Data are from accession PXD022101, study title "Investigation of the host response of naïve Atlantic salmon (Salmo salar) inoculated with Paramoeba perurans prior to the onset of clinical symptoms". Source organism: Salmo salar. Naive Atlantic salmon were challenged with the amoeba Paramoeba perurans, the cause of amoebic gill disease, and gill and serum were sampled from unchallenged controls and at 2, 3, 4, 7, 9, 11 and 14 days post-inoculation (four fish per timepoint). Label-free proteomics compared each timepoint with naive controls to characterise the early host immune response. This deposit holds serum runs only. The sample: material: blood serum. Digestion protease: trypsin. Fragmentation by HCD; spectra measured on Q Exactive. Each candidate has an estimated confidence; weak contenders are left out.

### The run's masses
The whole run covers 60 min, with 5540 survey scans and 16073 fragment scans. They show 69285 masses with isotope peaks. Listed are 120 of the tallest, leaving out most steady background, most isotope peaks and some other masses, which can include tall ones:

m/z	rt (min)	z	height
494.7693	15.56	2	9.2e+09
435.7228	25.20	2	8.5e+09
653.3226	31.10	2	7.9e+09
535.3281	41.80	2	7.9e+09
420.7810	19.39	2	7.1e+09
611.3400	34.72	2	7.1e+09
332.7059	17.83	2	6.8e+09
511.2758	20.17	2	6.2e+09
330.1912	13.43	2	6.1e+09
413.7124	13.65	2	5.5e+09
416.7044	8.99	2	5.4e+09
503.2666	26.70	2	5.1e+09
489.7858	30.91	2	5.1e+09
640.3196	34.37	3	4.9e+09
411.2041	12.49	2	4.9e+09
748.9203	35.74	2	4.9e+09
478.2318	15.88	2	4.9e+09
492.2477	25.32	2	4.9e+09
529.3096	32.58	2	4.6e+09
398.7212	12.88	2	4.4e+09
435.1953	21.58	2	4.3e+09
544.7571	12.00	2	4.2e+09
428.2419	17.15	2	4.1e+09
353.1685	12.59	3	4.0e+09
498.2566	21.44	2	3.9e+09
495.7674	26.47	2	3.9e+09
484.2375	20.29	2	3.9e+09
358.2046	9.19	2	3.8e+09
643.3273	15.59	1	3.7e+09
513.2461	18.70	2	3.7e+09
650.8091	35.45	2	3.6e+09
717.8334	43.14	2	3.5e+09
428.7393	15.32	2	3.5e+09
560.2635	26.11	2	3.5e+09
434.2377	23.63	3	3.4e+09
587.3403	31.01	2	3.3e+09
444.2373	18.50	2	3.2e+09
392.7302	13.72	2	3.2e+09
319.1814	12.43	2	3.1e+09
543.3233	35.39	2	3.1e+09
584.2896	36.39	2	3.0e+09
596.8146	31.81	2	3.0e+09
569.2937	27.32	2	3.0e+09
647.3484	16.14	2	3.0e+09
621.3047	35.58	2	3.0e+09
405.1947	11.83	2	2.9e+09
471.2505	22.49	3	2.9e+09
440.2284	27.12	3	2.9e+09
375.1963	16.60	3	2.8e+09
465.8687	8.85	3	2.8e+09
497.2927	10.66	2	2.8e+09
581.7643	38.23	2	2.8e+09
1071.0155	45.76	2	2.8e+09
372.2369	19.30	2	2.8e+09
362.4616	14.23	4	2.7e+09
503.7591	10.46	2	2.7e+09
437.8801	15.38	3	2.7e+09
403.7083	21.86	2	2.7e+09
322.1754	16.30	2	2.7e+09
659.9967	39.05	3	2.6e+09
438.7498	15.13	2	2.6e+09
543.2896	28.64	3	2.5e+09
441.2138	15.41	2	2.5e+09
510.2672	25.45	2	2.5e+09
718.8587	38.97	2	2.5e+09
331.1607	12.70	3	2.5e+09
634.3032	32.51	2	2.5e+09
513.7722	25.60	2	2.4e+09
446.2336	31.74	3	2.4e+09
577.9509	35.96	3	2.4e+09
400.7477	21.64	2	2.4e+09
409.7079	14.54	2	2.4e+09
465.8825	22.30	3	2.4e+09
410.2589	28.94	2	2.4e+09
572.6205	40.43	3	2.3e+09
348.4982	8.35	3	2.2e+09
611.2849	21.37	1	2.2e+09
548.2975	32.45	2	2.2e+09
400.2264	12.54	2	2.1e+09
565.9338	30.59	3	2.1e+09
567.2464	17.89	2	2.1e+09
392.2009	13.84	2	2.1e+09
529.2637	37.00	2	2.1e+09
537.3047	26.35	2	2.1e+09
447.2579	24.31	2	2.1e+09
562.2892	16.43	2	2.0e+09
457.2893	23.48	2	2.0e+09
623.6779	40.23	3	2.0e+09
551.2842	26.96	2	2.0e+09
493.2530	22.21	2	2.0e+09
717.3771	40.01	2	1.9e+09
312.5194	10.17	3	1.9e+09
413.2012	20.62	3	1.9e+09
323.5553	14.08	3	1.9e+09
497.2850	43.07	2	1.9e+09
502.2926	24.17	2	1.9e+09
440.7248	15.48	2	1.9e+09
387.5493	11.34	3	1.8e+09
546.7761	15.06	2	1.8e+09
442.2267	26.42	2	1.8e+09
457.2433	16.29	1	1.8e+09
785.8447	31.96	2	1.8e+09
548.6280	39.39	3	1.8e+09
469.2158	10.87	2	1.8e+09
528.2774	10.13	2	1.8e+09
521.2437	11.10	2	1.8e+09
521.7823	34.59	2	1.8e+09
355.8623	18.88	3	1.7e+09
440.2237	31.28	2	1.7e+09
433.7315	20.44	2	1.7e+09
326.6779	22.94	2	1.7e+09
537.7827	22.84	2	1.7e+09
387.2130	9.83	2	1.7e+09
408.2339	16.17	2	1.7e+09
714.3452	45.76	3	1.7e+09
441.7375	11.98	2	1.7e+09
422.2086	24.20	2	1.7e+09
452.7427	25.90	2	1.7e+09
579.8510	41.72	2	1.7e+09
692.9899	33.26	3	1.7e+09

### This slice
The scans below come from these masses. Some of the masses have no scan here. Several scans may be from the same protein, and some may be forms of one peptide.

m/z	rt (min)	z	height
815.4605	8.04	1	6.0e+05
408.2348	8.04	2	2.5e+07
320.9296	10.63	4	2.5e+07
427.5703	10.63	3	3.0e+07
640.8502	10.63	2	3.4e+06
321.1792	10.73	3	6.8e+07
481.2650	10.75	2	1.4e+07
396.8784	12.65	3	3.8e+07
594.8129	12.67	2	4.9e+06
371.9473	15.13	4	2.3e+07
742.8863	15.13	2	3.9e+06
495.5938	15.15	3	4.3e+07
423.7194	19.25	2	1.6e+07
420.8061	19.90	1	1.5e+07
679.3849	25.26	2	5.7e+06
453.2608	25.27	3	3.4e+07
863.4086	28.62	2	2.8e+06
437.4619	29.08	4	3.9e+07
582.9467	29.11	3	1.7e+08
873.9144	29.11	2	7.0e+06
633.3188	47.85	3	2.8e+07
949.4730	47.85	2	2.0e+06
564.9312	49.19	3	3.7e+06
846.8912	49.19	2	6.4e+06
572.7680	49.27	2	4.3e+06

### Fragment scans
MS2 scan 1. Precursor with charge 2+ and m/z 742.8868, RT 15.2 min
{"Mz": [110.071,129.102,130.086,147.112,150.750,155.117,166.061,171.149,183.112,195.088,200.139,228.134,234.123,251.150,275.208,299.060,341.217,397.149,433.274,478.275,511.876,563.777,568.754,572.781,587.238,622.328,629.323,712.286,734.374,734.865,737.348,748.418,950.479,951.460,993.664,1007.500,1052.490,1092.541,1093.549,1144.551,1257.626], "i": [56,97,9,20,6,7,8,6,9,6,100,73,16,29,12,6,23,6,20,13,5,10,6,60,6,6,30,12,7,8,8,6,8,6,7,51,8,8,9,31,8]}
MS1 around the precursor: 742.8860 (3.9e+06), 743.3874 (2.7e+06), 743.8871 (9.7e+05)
Marked peaks:
mz,ion
110.071,imm. H
129.102,y(1)-18
130.086,y(1)-17
147.112,y(1)
195.088,int. HG
200.139,a(2)
228.134,b(2)
251.150,int. IH
275.208,y(2)
341.217,b(3)
433.274,y(4)
478.275,b(4)
563.777,y(11)-18(2+)
572.781,y(11)(2+)
622.328,b(6)
629.323,y(12)(2+)
734.374,prec-17(2+)
737.348,b(7)
748.418,y(7)
950.479,y(9)
1007.500,y(10)
1052.490,b(10)
1144.551,y(11)
1257.626,y(12)
Likeliest peptide: NIIHGSDSLDSAKK (confidence 99%)

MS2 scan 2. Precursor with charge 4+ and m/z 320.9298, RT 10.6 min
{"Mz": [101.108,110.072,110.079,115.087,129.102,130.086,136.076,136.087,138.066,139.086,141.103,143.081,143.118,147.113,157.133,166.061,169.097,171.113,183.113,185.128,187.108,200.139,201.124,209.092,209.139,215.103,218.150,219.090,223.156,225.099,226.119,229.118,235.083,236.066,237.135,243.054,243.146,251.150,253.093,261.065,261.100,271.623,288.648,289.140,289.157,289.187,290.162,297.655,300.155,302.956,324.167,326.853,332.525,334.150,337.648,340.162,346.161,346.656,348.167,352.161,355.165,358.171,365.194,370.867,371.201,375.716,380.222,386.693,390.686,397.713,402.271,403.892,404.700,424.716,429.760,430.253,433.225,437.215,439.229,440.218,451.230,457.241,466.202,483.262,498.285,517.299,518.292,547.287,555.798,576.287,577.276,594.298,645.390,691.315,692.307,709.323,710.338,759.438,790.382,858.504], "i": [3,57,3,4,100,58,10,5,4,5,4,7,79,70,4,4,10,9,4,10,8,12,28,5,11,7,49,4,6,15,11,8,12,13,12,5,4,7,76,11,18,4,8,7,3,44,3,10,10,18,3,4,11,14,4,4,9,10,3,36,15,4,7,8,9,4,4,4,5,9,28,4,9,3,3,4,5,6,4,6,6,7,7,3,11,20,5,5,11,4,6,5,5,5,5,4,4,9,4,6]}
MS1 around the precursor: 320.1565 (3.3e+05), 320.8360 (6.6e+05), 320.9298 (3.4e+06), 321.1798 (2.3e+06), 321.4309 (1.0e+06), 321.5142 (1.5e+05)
Marked peaks:
mz,ion
101.108,imm. K
110.072,imm. H
115.087,int. AA-28
129.102,y(1)-18
130.086,y(1)-17
143.081,int. AA
143.118,a(2)
147.113,y(1)
157.133,int. IA-28
171.113,b(2)
185.128,int. IA
187.108,int. VD-28
200.139,y(2)-18
201.124,y(2)-17
209.139,int. HV-28
215.103,int. VD
218.150,y(2)
225.099,int. DH-28
229.118,int. DI
237.135,int. HV
243.146,int. NK
253.093,int. DH
289.187,y(3)
300.155,int. DIA
332.525,y(9)(3+)
352.161,int. VDH
358.171,int. NKD
370.867,y(10)(3+)
371.201,y(10)(3+) isotope
380.222,y(7)(2+)
402.271,y(4)
403.892,y(11)(3+)
429.760,y(8)(2+)
440.218,b(8)(2+)
451.230,int. VDHV
457.241,int. VNKD
466.202,int. DHVN
498.285,y(9)(2+)
517.299,y(5)
547.287,y(10)-17(2+)
555.798,y(10)(2+)
645.390,y(6)
759.438,y(7)
858.504,y(8)
Likeliest peptide: AVDHVNKDIAAK (confidence 99%)

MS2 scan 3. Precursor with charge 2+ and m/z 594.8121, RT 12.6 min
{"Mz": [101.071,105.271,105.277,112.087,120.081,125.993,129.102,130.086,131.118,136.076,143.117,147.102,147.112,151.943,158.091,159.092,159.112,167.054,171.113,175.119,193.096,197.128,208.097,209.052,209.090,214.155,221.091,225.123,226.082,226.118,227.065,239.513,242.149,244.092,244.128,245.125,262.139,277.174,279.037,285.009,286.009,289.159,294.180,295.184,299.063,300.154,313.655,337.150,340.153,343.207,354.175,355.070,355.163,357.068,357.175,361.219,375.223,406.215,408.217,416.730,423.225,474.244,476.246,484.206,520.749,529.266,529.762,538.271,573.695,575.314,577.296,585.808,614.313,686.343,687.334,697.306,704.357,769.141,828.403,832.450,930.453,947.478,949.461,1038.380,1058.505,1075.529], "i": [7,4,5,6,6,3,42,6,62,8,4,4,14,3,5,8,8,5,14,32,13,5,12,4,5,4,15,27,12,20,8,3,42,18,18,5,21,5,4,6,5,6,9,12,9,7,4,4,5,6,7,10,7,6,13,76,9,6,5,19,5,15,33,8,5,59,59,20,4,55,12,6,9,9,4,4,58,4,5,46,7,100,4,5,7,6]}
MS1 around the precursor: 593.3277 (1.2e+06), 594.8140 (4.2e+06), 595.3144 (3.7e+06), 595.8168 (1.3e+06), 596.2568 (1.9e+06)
Marked peaks:
mz,ion
101.071,imm. Q
112.087,imm. R-17
158.091,y(1)-17
175.119,y(1)
214.155,a(2)
225.123,b(2)-17
242.149,b(2)
244.092,int. QD
244.128,int. DK
245.125,y(2)-17
340.153,b(3)-17
343.207,y(3)-18
357.175,b(3)
361.219,y(3)
408.217,y(7)-17(2+)
416.730,y(7)(2+)
474.244,y(8)(2+)
476.246,y(4)
529.266,y(9)-18(2+)
529.762,y(9)-17(2+)
538.271,y(9)(2+)
575.314,y(5)
585.808,prec-18(2+)
614.313,b(5)
686.343,y(6)-18
687.334,y(6)-17
704.357,y(6)
828.403,b(7)
832.450,y(7)
930.453,y(8)-17
947.478,y(8)
1058.505,y(9)-17
1075.529,y(9)
Likeliest peptide: IQDKEVDVSR (confidence 99%)

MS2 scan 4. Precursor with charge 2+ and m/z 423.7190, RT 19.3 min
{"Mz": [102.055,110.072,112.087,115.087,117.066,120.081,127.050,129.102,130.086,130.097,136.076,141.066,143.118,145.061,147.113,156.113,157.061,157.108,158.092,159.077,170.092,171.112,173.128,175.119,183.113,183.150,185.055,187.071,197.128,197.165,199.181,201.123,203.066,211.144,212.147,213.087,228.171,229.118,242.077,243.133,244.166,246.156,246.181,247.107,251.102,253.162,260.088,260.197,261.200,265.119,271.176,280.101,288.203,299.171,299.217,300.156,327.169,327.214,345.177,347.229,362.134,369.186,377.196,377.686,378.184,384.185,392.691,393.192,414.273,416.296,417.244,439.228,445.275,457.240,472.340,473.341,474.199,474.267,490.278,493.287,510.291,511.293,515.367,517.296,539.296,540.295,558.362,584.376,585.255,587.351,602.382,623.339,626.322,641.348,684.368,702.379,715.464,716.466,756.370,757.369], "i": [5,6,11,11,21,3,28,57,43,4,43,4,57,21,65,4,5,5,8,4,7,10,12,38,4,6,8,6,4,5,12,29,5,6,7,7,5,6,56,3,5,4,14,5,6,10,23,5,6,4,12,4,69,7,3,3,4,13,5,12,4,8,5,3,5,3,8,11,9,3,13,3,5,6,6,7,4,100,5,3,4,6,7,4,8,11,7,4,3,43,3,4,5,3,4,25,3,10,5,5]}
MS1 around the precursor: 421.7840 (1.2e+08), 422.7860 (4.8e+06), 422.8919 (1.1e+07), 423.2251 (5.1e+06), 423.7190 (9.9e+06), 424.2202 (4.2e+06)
Marked peaks:
mz,ion
102.055,imm. E
112.087,imm. R-17
117.066,a(2)
127.050,b(2)-18
145.061,b(2)
157.108,y(1)-18
158.092,y(1)-17
175.119,y(1)
242.077,b(3)-18
260.088,b(3)
271.176,y(2)-17
288.203,y(2)
300.156,int. LGE
417.244,y(3)
457.240,y(4)-17
474.267,y(4)
587.351,y(5)
684.368,y(6)-18
702.379,y(6)
Likeliest peptide: GSDLGELR (confidence 99%)

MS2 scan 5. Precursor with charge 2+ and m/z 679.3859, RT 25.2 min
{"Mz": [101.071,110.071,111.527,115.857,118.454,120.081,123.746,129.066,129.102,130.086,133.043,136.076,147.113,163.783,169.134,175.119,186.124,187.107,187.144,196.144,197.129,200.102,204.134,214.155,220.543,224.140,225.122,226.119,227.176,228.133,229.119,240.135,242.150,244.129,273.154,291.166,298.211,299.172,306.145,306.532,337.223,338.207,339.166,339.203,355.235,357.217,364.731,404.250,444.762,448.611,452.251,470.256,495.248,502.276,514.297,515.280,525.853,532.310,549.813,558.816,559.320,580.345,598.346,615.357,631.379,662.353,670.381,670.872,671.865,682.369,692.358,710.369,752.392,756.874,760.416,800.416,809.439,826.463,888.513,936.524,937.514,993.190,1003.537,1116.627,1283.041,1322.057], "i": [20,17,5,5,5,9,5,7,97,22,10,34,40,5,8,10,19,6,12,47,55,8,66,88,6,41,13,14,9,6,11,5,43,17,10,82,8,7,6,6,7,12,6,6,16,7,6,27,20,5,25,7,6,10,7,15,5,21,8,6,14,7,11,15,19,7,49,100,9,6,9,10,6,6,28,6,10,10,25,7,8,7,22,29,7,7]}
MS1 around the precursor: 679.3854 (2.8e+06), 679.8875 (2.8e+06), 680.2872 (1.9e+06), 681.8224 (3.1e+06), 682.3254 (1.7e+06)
Marked peaks:
mz,ion
101.071,a(1)
129.102,y(1)-18
130.086,y(1)-17
147.113,y(1)
186.124,y(2)-18
187.107,y(2)-17
204.134,y(2)
214.155,a(2)
224.140,b(2)-18
225.122,b(2)-17
227.176,int. LL
228.133,int. VQ
229.119,int. LD
242.150,b(2)
244.129,int. DK
273.154,y(3)-18
291.166,y(3)
337.223,b(3)-18
338.207,b(3)-17
355.235,b(3)
404.250,y(4)
444.762,y(8)(2+)
452.251,b(4)-18
470.256,b(4)
502.276,y(9)(2+)
514.297,y(5)-18
515.280,y(5)-17
532.310,y(5)
549.813,y(10)-18(2+)
558.816,y(10)(2+)
580.345,b(5)-18
615.357,y(11)(2+)
631.379,y(6)
670.381,prec-18(2+)
670.872,prec-17(2+)
710.369,b(6)-17
760.416,y(7)
809.439,b(7)-17
826.463,b(7)
888.513,y(8)
936.524,b(8)-18
1003.537,y(9)
1116.627,y(10)
Likeliest peptide: QLLDKEVQLSGK (confidence 99%)

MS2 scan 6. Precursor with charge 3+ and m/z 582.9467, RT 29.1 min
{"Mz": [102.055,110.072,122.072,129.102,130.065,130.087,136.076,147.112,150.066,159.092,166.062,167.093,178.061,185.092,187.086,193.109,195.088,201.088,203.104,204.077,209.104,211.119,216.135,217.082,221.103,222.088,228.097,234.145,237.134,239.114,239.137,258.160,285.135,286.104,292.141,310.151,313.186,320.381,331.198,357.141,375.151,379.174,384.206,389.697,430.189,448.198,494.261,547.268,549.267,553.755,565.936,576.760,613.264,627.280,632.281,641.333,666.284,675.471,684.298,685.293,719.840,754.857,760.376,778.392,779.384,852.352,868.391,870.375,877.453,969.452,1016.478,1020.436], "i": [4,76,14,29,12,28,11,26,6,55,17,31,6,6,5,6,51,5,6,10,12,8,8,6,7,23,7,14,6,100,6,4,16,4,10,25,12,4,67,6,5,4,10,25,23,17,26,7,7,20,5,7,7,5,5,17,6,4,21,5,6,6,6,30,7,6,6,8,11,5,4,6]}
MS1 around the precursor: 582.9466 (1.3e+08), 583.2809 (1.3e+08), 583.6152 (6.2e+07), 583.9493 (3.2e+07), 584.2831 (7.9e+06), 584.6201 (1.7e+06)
Marked peaks:
mz,ion
102.055,imm. E
110.072,imm. H
129.102,y(1)-18
130.087,y(1)-17
136.076,imm. Y
147.112,y(1)
159.092,imm. W
185.092,int. PS
201.088,int. EA
209.104,int. HA
211.119,a(2)
216.135,y(2)-18
217.082,int. SE
221.103,b(2)-18
234.145,y(2)
237.134,int. VH
239.114,b(2)
285.135,int. HF
292.141,b(3)-18
310.151,b(3)
313.186,y(3)-18
331.198,y(3)
375.151,int. ASSE
379.174,b(4)-18
384.206,int. VHF
389.697,y(6)(2+)
448.198,int. HFY
494.261,y(4)
547.268,int. VHFY
549.267,y(14)(3+)
553.755,b(10)(2+)
613.264,b(6)
627.280,b(11)(2+)
641.333,y(5)
666.284,b(7)-18
684.298,b(7)
754.857,y(13)(2+)
760.376,y(6)-18
778.392,y(6)
852.352,b(8)-18
870.375,b(8)
877.453,y(7)
969.452,b(9)
Likeliest peptide: THASSEAWVHFYPSK (confidence 99%)

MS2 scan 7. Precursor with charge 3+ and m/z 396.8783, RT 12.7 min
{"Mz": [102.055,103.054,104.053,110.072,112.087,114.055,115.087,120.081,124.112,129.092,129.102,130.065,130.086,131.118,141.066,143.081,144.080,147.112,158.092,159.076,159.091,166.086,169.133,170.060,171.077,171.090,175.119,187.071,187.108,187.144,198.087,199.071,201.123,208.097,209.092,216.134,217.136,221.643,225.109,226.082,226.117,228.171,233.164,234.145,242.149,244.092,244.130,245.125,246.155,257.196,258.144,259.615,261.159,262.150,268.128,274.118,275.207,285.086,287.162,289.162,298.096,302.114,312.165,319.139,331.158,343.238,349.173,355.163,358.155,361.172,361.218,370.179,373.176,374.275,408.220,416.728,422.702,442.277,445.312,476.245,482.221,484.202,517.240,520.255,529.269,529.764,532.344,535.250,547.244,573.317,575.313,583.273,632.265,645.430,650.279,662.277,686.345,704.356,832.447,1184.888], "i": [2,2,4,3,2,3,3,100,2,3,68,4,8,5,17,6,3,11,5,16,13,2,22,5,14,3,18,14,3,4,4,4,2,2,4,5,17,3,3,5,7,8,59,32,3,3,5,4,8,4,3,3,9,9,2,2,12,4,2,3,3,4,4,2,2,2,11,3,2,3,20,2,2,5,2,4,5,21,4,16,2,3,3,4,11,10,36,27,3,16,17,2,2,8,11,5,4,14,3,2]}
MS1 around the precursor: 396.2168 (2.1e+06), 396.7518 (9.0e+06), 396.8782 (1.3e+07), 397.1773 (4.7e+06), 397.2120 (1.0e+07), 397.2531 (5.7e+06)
Same neutral mass as scan 3, in a different charge state and at about the same time. Recurring here: scan 3's b(2), y(1), y(3), y(4), y(5), y(6), y(7) and y(7)(2+).
Marked peaks:
mz,ion
102.055,imm. E
112.087,imm. R-17
158.092,y(1)-17
175.119,y(1)
242.149,b(2)
245.125,y(2)-17
262.150,y(2)
361.218,y(3)
416.728,y(7)(2+)
476.245,y(4)
529.269,y(9)-18(2+)
575.313,y(5)
686.345,y(6)-18
704.356,y(6)
832.447,y(7)
Likeliest peptide: IQDKEVDVSR (confidence 99%)

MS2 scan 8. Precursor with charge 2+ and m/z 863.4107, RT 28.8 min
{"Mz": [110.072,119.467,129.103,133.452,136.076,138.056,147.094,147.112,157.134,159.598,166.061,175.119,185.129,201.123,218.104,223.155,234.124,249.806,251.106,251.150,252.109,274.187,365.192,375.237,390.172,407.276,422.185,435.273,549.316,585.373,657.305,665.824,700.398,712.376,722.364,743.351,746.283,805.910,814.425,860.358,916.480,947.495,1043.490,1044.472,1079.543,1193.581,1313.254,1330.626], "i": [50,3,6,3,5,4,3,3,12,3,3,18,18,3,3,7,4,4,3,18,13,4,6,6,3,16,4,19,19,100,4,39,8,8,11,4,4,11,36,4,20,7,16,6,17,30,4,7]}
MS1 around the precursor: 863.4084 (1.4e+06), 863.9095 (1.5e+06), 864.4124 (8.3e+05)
Marked peaks: nothing assigned
Likeliest peptide: no confident match

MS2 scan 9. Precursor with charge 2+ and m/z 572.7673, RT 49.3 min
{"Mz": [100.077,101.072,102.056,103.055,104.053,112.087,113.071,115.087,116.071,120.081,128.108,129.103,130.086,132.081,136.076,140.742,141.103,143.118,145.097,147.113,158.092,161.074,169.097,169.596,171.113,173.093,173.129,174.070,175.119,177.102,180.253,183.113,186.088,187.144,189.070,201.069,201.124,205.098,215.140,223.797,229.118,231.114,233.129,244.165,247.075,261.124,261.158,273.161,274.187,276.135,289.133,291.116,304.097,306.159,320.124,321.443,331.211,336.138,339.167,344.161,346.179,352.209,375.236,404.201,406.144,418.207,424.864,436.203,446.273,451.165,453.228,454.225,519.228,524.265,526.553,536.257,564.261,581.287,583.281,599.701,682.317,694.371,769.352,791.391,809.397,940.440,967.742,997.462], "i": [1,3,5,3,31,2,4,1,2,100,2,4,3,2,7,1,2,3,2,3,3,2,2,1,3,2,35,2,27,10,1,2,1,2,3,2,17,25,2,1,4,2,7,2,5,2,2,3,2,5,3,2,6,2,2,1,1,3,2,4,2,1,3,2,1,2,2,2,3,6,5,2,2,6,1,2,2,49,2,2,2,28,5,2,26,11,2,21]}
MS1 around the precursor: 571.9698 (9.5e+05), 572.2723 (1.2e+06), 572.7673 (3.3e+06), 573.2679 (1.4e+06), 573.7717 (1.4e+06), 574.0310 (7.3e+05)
Marked peaks: nothing assigned
Likeliest peptide: no confident match

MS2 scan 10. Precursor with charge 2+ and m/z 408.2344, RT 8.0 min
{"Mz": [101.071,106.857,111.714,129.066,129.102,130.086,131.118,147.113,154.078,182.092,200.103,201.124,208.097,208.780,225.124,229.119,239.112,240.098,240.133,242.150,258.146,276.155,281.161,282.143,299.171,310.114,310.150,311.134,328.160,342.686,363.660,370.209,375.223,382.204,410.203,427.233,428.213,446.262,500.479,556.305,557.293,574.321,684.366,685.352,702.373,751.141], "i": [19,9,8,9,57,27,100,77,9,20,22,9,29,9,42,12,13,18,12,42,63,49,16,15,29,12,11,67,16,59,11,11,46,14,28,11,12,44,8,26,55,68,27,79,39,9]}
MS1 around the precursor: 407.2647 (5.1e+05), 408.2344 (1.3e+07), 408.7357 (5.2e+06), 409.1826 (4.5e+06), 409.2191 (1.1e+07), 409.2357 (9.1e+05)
Marked peaks:
mz,ion
101.071,imm. Q
129.102,y(1)-18
130.086,y(1)-17
147.113,y(1)
200.103,int. QA
201.124,int. VE-28
225.124,b(2)-17
229.119,int. VE
242.150,b(2)
258.146,y(2)-18
276.155,y(2)
299.171,int. QAV
328.160,int. QQA
342.686,y(6)-18(2+)
370.209,b(3)
375.223,y(3)
427.233,int. QQAV
428.213,int. QAVE
446.262,y(4)
556.305,y(5)-18
557.293,y(5)-17
574.321,y(5)
684.366,y(6)-18
685.352,y(6)-17
702.373,y(6)
Likeliest peptide: IQQAVEK (confidence 99%)

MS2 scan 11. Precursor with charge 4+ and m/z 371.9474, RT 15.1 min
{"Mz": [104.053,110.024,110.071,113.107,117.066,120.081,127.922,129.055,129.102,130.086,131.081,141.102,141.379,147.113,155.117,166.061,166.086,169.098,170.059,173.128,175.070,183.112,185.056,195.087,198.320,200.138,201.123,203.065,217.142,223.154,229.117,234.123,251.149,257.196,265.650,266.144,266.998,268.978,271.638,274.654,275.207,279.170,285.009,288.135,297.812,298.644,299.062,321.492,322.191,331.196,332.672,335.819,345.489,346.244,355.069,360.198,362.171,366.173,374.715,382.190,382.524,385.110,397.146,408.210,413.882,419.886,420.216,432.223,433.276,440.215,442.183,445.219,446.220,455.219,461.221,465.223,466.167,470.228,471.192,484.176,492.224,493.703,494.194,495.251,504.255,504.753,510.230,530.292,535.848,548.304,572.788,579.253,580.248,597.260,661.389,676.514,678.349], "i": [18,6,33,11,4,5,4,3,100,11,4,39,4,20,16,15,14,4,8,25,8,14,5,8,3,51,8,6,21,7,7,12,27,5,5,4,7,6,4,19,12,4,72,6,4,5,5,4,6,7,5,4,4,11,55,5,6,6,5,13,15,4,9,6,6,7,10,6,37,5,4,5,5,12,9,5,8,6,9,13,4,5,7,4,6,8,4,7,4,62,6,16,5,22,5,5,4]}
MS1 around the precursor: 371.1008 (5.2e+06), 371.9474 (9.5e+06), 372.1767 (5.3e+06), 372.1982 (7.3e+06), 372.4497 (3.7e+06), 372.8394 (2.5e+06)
The same neutral mass as scan 1, at another charge and at about the same time. The peaks in common include scan 1's y(1), y(2), y(4) and y(11)(2+).
Marked peaks:
mz,ion
110.071,imm. H
129.102,y(1)-18
130.086,y(1)-17
147.113,y(1)
200.138,a(2)
217.142,y(4)(2+)
257.196,y(2)-18
265.650,y(5)-18(2+)
266.144,y(5)-17(2+)
274.654,y(5)(2+)
275.207,y(2)
322.191,y(6)-18(2+)
331.196,y(6)(2+)
346.244,y(3)
374.715,y(7)(2+)
382.190,y(11)(3+)
382.524,y(11)(3+) isotope
397.146,int. HGSD
419.886,y(12)(3+)
432.223,y(8)(2+)
433.276,y(4)
495.251,y(10)-18(2+)
504.255,y(10)(2+)
530.292,y(5)-18
548.304,y(5)
572.788,y(11)(2+)
661.389,y(6)
Likeliest peptide: NIIHGSDSLDSAKK (confidence 99%)

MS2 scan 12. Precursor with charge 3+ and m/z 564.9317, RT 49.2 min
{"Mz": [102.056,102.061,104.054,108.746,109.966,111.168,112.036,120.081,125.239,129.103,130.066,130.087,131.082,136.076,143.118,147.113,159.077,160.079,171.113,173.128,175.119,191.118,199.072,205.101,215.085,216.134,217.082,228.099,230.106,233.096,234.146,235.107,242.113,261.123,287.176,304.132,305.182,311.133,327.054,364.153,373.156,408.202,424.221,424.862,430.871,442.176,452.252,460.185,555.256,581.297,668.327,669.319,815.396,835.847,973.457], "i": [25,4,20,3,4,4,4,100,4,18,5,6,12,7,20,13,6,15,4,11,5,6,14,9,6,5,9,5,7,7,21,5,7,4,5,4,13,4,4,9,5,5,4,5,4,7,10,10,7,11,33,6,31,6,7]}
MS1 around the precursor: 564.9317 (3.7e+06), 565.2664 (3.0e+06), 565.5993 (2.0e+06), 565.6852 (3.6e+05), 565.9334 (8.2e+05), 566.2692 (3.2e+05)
Marked peaks:
mz,ion
102.056,imm. E
104.054,imm. M
120.081,imm. F
129.103,y(1)-18
130.087,y(1)-17
131.082,int. AS-28
147.113,y(1)
159.077,int. AS
199.072,int. ES-18
205.101,a(2)
215.085,b(2)-18
216.134,y(2)-18
217.082,int. ES
233.096,b(2)
234.146,y(2)
235.107,int. FS
287.176,y(3)-18
304.132,b(3)
305.182,y(3)
364.153,int. FSE
373.156,b(4)-18
408.202,y(7)(2+)
452.252,y(4)
460.185,b(5)-18
581.297,y(5)
668.327,y(6)
815.396,y(7)
973.457,y(9)
Likeliest peptide: MTASSIESAFSEFASK (confidence 99%)

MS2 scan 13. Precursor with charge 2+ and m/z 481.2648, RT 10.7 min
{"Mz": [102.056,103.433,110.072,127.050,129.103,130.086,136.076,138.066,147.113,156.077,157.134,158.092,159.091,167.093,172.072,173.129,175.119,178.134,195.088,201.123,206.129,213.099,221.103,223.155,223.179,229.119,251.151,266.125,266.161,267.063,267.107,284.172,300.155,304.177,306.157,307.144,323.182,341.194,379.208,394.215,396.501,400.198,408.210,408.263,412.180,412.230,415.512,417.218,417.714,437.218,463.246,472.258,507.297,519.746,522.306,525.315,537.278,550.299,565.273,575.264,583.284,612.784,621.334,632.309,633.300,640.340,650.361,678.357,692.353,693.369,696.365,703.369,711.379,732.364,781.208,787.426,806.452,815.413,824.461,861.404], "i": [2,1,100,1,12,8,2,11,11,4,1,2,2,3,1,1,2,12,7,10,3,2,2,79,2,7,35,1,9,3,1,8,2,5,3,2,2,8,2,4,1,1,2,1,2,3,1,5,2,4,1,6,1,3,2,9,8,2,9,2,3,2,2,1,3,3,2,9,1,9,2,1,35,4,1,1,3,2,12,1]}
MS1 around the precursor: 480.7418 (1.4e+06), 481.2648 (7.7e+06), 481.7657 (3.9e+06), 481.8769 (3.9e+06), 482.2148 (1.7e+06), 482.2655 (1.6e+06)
Marked peaks:
mz,ion
110.072,imm. H
129.103,y(1)-18
130.086,y(1)-17
147.113,y(1)
167.093,int. GH-28
195.088,int. GH
201.123,int. DL-28
223.155,a(2)
229.119,int. DL
251.151,b(2)
266.125,int. AGH
266.161,y(2)-18
284.172,y(2)
300.155,int. IAD
304.177,b(3)-18
323.182,y(3)-18
341.194,y(3)
379.208,int. LAGH
408.210,b(8)(2+)
412.230,y(4)
437.218,b(4)
472.258,prec-18(2+)
522.306,a(5)
525.315,y(5)
550.299,b(5)
621.334,b(6)
640.340,y(6)
650.361,a(7)
678.357,b(7)
693.369,y(7)-18
711.379,y(7)
787.426,a(8)
806.452,y(8)-18
815.413,b(8)
824.461,y(8)
Likeliest peptide: HIADLAGHK (confidence 99%)

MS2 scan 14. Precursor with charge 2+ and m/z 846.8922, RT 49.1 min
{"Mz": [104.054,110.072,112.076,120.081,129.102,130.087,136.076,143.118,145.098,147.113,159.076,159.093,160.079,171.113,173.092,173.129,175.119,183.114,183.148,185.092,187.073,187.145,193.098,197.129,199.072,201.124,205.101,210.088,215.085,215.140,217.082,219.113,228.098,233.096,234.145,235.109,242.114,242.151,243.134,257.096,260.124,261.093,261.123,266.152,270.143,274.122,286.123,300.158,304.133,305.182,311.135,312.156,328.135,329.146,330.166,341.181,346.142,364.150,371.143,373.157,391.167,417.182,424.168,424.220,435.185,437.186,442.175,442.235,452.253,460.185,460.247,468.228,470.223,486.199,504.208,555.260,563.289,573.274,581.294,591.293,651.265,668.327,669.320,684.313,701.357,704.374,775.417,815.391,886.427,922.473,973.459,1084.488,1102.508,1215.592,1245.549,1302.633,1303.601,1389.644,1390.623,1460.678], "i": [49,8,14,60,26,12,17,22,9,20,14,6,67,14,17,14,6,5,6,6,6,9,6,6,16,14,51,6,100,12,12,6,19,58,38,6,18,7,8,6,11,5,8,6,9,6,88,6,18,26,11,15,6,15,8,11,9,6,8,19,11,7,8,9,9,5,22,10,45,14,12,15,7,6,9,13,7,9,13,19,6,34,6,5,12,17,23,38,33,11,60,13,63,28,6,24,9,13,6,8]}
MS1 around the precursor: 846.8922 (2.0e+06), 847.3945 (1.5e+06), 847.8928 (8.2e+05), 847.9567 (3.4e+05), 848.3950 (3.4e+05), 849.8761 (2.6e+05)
Same neutral mass as scan 12, at another charge and at about the same time. Shared peaks include that scan's y(1), y(2), y(3), y(4), y(5), y(6), y(7) and y(9).
Marked peaks:
mz,ion
104.054,imm. M
120.081,imm. F
129.102,y(1)-18
130.087,y(1)-17
145.098,int. TA-28
147.113,y(1)
159.076,int. AS
173.092,int. TA
173.129,int. SI-28
183.114,int. SI-18
199.072,int. ES-18
201.124,int. SI
205.101,a(2)
215.085,b(2)-18
215.140,int. IE-28
217.082,int. ES
219.113,int. AF
233.096,b(2)
234.145,y(2)
235.109,int. FS
242.114,int. TAS-18
243.134,int. IE
260.124,int. TAS
286.123,b(3)-18
304.133,b(3)
305.182,y(3)
312.156,int. SIE-18
330.166,int. SIE
346.142,int. FSE-18
364.150,int. FSE
373.157,b(4)-18
391.167,b(4)
435.185,int. ESAF
452.253,y(4)
460.185,b(5)-18
563.289,y(5)-18
573.274,b(6)-18
581.294,y(5)
668.327,y(6)
815.391,y(7)
886.427,y(8)
973.459,y(9)
1084.488,y(10)-18
1102.508,y(10)
1215.592,y(11)
1302.633,y(12)
1389.644,y(13)
1460.678,y(14)
Likeliest peptide: MTASSIESAFSEFASK (confidence 99%)

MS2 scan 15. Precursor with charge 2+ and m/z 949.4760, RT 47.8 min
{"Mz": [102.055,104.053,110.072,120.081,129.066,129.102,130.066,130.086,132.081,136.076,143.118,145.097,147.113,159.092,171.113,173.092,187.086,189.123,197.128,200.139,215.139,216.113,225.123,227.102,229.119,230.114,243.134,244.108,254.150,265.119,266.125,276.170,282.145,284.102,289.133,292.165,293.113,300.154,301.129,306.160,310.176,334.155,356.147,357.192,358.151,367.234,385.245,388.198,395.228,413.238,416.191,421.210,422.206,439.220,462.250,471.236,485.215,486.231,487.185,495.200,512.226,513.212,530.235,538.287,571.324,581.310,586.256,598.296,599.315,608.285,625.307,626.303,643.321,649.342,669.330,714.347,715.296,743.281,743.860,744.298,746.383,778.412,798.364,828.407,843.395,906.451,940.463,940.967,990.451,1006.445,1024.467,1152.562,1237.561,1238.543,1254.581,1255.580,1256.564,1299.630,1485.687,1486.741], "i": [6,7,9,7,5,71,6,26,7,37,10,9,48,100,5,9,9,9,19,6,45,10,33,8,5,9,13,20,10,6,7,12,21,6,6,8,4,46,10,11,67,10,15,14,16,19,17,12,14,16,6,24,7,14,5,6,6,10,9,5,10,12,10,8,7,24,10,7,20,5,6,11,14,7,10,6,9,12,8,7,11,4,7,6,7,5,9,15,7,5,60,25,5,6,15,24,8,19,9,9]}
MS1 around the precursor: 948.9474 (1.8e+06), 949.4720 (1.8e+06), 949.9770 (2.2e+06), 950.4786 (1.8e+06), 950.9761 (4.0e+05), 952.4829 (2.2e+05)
Marked peaks:
mz,ion
102.055,a(1)
104.053,imm. M
120.081,imm. F
129.102,y(1)-18
130.086,y(1)-17
136.076,imm. Y
143.118,int. IG-28
147.113,y(1)
159.092,imm. W
171.113,int. IG
215.139,a(2)
225.123,b(2)-18
227.102,int. PE
229.119,int. VE
243.134,b(2)
265.119,int. EY-28
276.170,int. FK
282.145,b(3)-18
292.165,y(2)-18
293.113,int. EY
300.154,b(3)
306.160,int. WF-28
310.176,y(2)
334.155,int. WF
356.147,int. PEE
357.192,int. GLW
385.245,a(4)
395.228,b(4)-18
413.238,b(4)
421.210,y(3)-18
439.220,y(3)
462.250,int. WFK
487.185,int. PEEM
538.287,y(4)
571.324,a(5)
581.310,b(5)-18
586.256,int. PEEMV
599.315,b(5)
669.330,y(5)
715.296,int. PEEMVE
746.383,b(6)
798.364,y(6)
828.407,y(13)(2+)
940.463,prec-18(2+)
940.967,prec-17(2+)
1006.445,y(8)-18
1024.467,y(8)
1152.562,y(9)
1299.630,y(10)
1485.687,y(11)
Likeliest peptide: EIGLWFKPEEMVEYK (confidence 99%)

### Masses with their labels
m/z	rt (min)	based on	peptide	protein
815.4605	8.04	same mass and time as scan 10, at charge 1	IQQAVEK	ENO3
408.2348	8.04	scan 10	IQQAVEK	ENO3
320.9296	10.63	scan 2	AVDHVNKDIAAK	ENO3
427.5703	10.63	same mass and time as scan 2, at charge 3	AVDHVNKDIAAK	ENO3
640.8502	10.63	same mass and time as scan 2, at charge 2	AVDHVNKDIAAK	ENO3
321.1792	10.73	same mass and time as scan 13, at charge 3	HIADLAGHK	ENO3
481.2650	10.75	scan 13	HIADLAGHK	ENO3
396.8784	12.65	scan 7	IQDKEVDVSR	Inter-alpha-trypsin inhibitor heavy chain H3 isoform X1 (A0A1S3L906)
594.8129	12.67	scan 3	IQDKEVDVSR	Inter-alpha-trypsin inhibitor heavy chain H3 isoform X1 (A0A1S3L906)
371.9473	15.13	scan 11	NIIHGSDSLDSAKK	nme1
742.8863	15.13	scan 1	NIIHGSDSLDSAKK	nme1
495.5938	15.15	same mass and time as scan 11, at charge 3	NIIHGSDSLDSAKK	nme1
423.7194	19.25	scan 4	GSDLGELR	tfr1a
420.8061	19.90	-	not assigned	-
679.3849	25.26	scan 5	QLLDKEVQLSGK	Inter-alpha-trypsin inhibitor heavy chain H3 isoform X1 (A0A1S3L906)
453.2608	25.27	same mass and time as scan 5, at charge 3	QLLDKEVQLSGK	Inter-alpha-trypsin inhibitor heavy chain H3 isoform X1 (A0A1S3L906)
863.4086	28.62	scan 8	not assigned	-
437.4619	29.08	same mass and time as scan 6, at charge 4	THASSEAWVHFYPSK	Inter-alpha-trypsin inhibitor heavy chain H3 isoform X1 (A0A1S3L906)
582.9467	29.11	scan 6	THASSEAWVHFYPSK	Inter-alpha-trypsin inhibitor heavy chain H3 isoform X1 (A0A1S3L906)
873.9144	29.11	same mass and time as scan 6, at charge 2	THASSEAWVHFYPSK	Inter-alpha-trypsin inhibitor heavy chain H3 isoform X1 (A0A1S3L906)
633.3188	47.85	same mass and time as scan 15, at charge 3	EIGLWFKPEEMVEYK	nme1
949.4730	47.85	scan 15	EIGLWFKPEEMVEYK	nme1
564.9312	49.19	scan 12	MTASSIESAFSEFASK	tfr1a
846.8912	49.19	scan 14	MTASSIESAFSEFASK	tfr1a
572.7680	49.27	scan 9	not assigned	-

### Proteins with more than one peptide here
- Scans 1, 11 and 15: 2 peptides of Nucleoside diphosphate kinase (nme1, B5DGC6). These scans cover residues 115-143 of its 152 residues.
- Scans 2, 10 and 13: 3 peptides of Beta-enolase (ENO3, B5DGQ7). These scans cover residues 65-76, 133-141 and 328-334 of its 434 residues.
- Scans 3, 5, 6 and 7: 3 peptides of Inter-alpha-trypsin inhibitor heavy chain H3 isoform X1 (LOC106565161, A0A1S3L906). These scans cover residues 202-216, 539-550 and 862-871 of its 908 residues.
- Scans 4, 12 and 14: 2 peptides of Transferrin receptor protein 1 (tfr1a, A0A1S3QWQ7). These scans cover residues 143-158 and 209-216 of its 771 residues.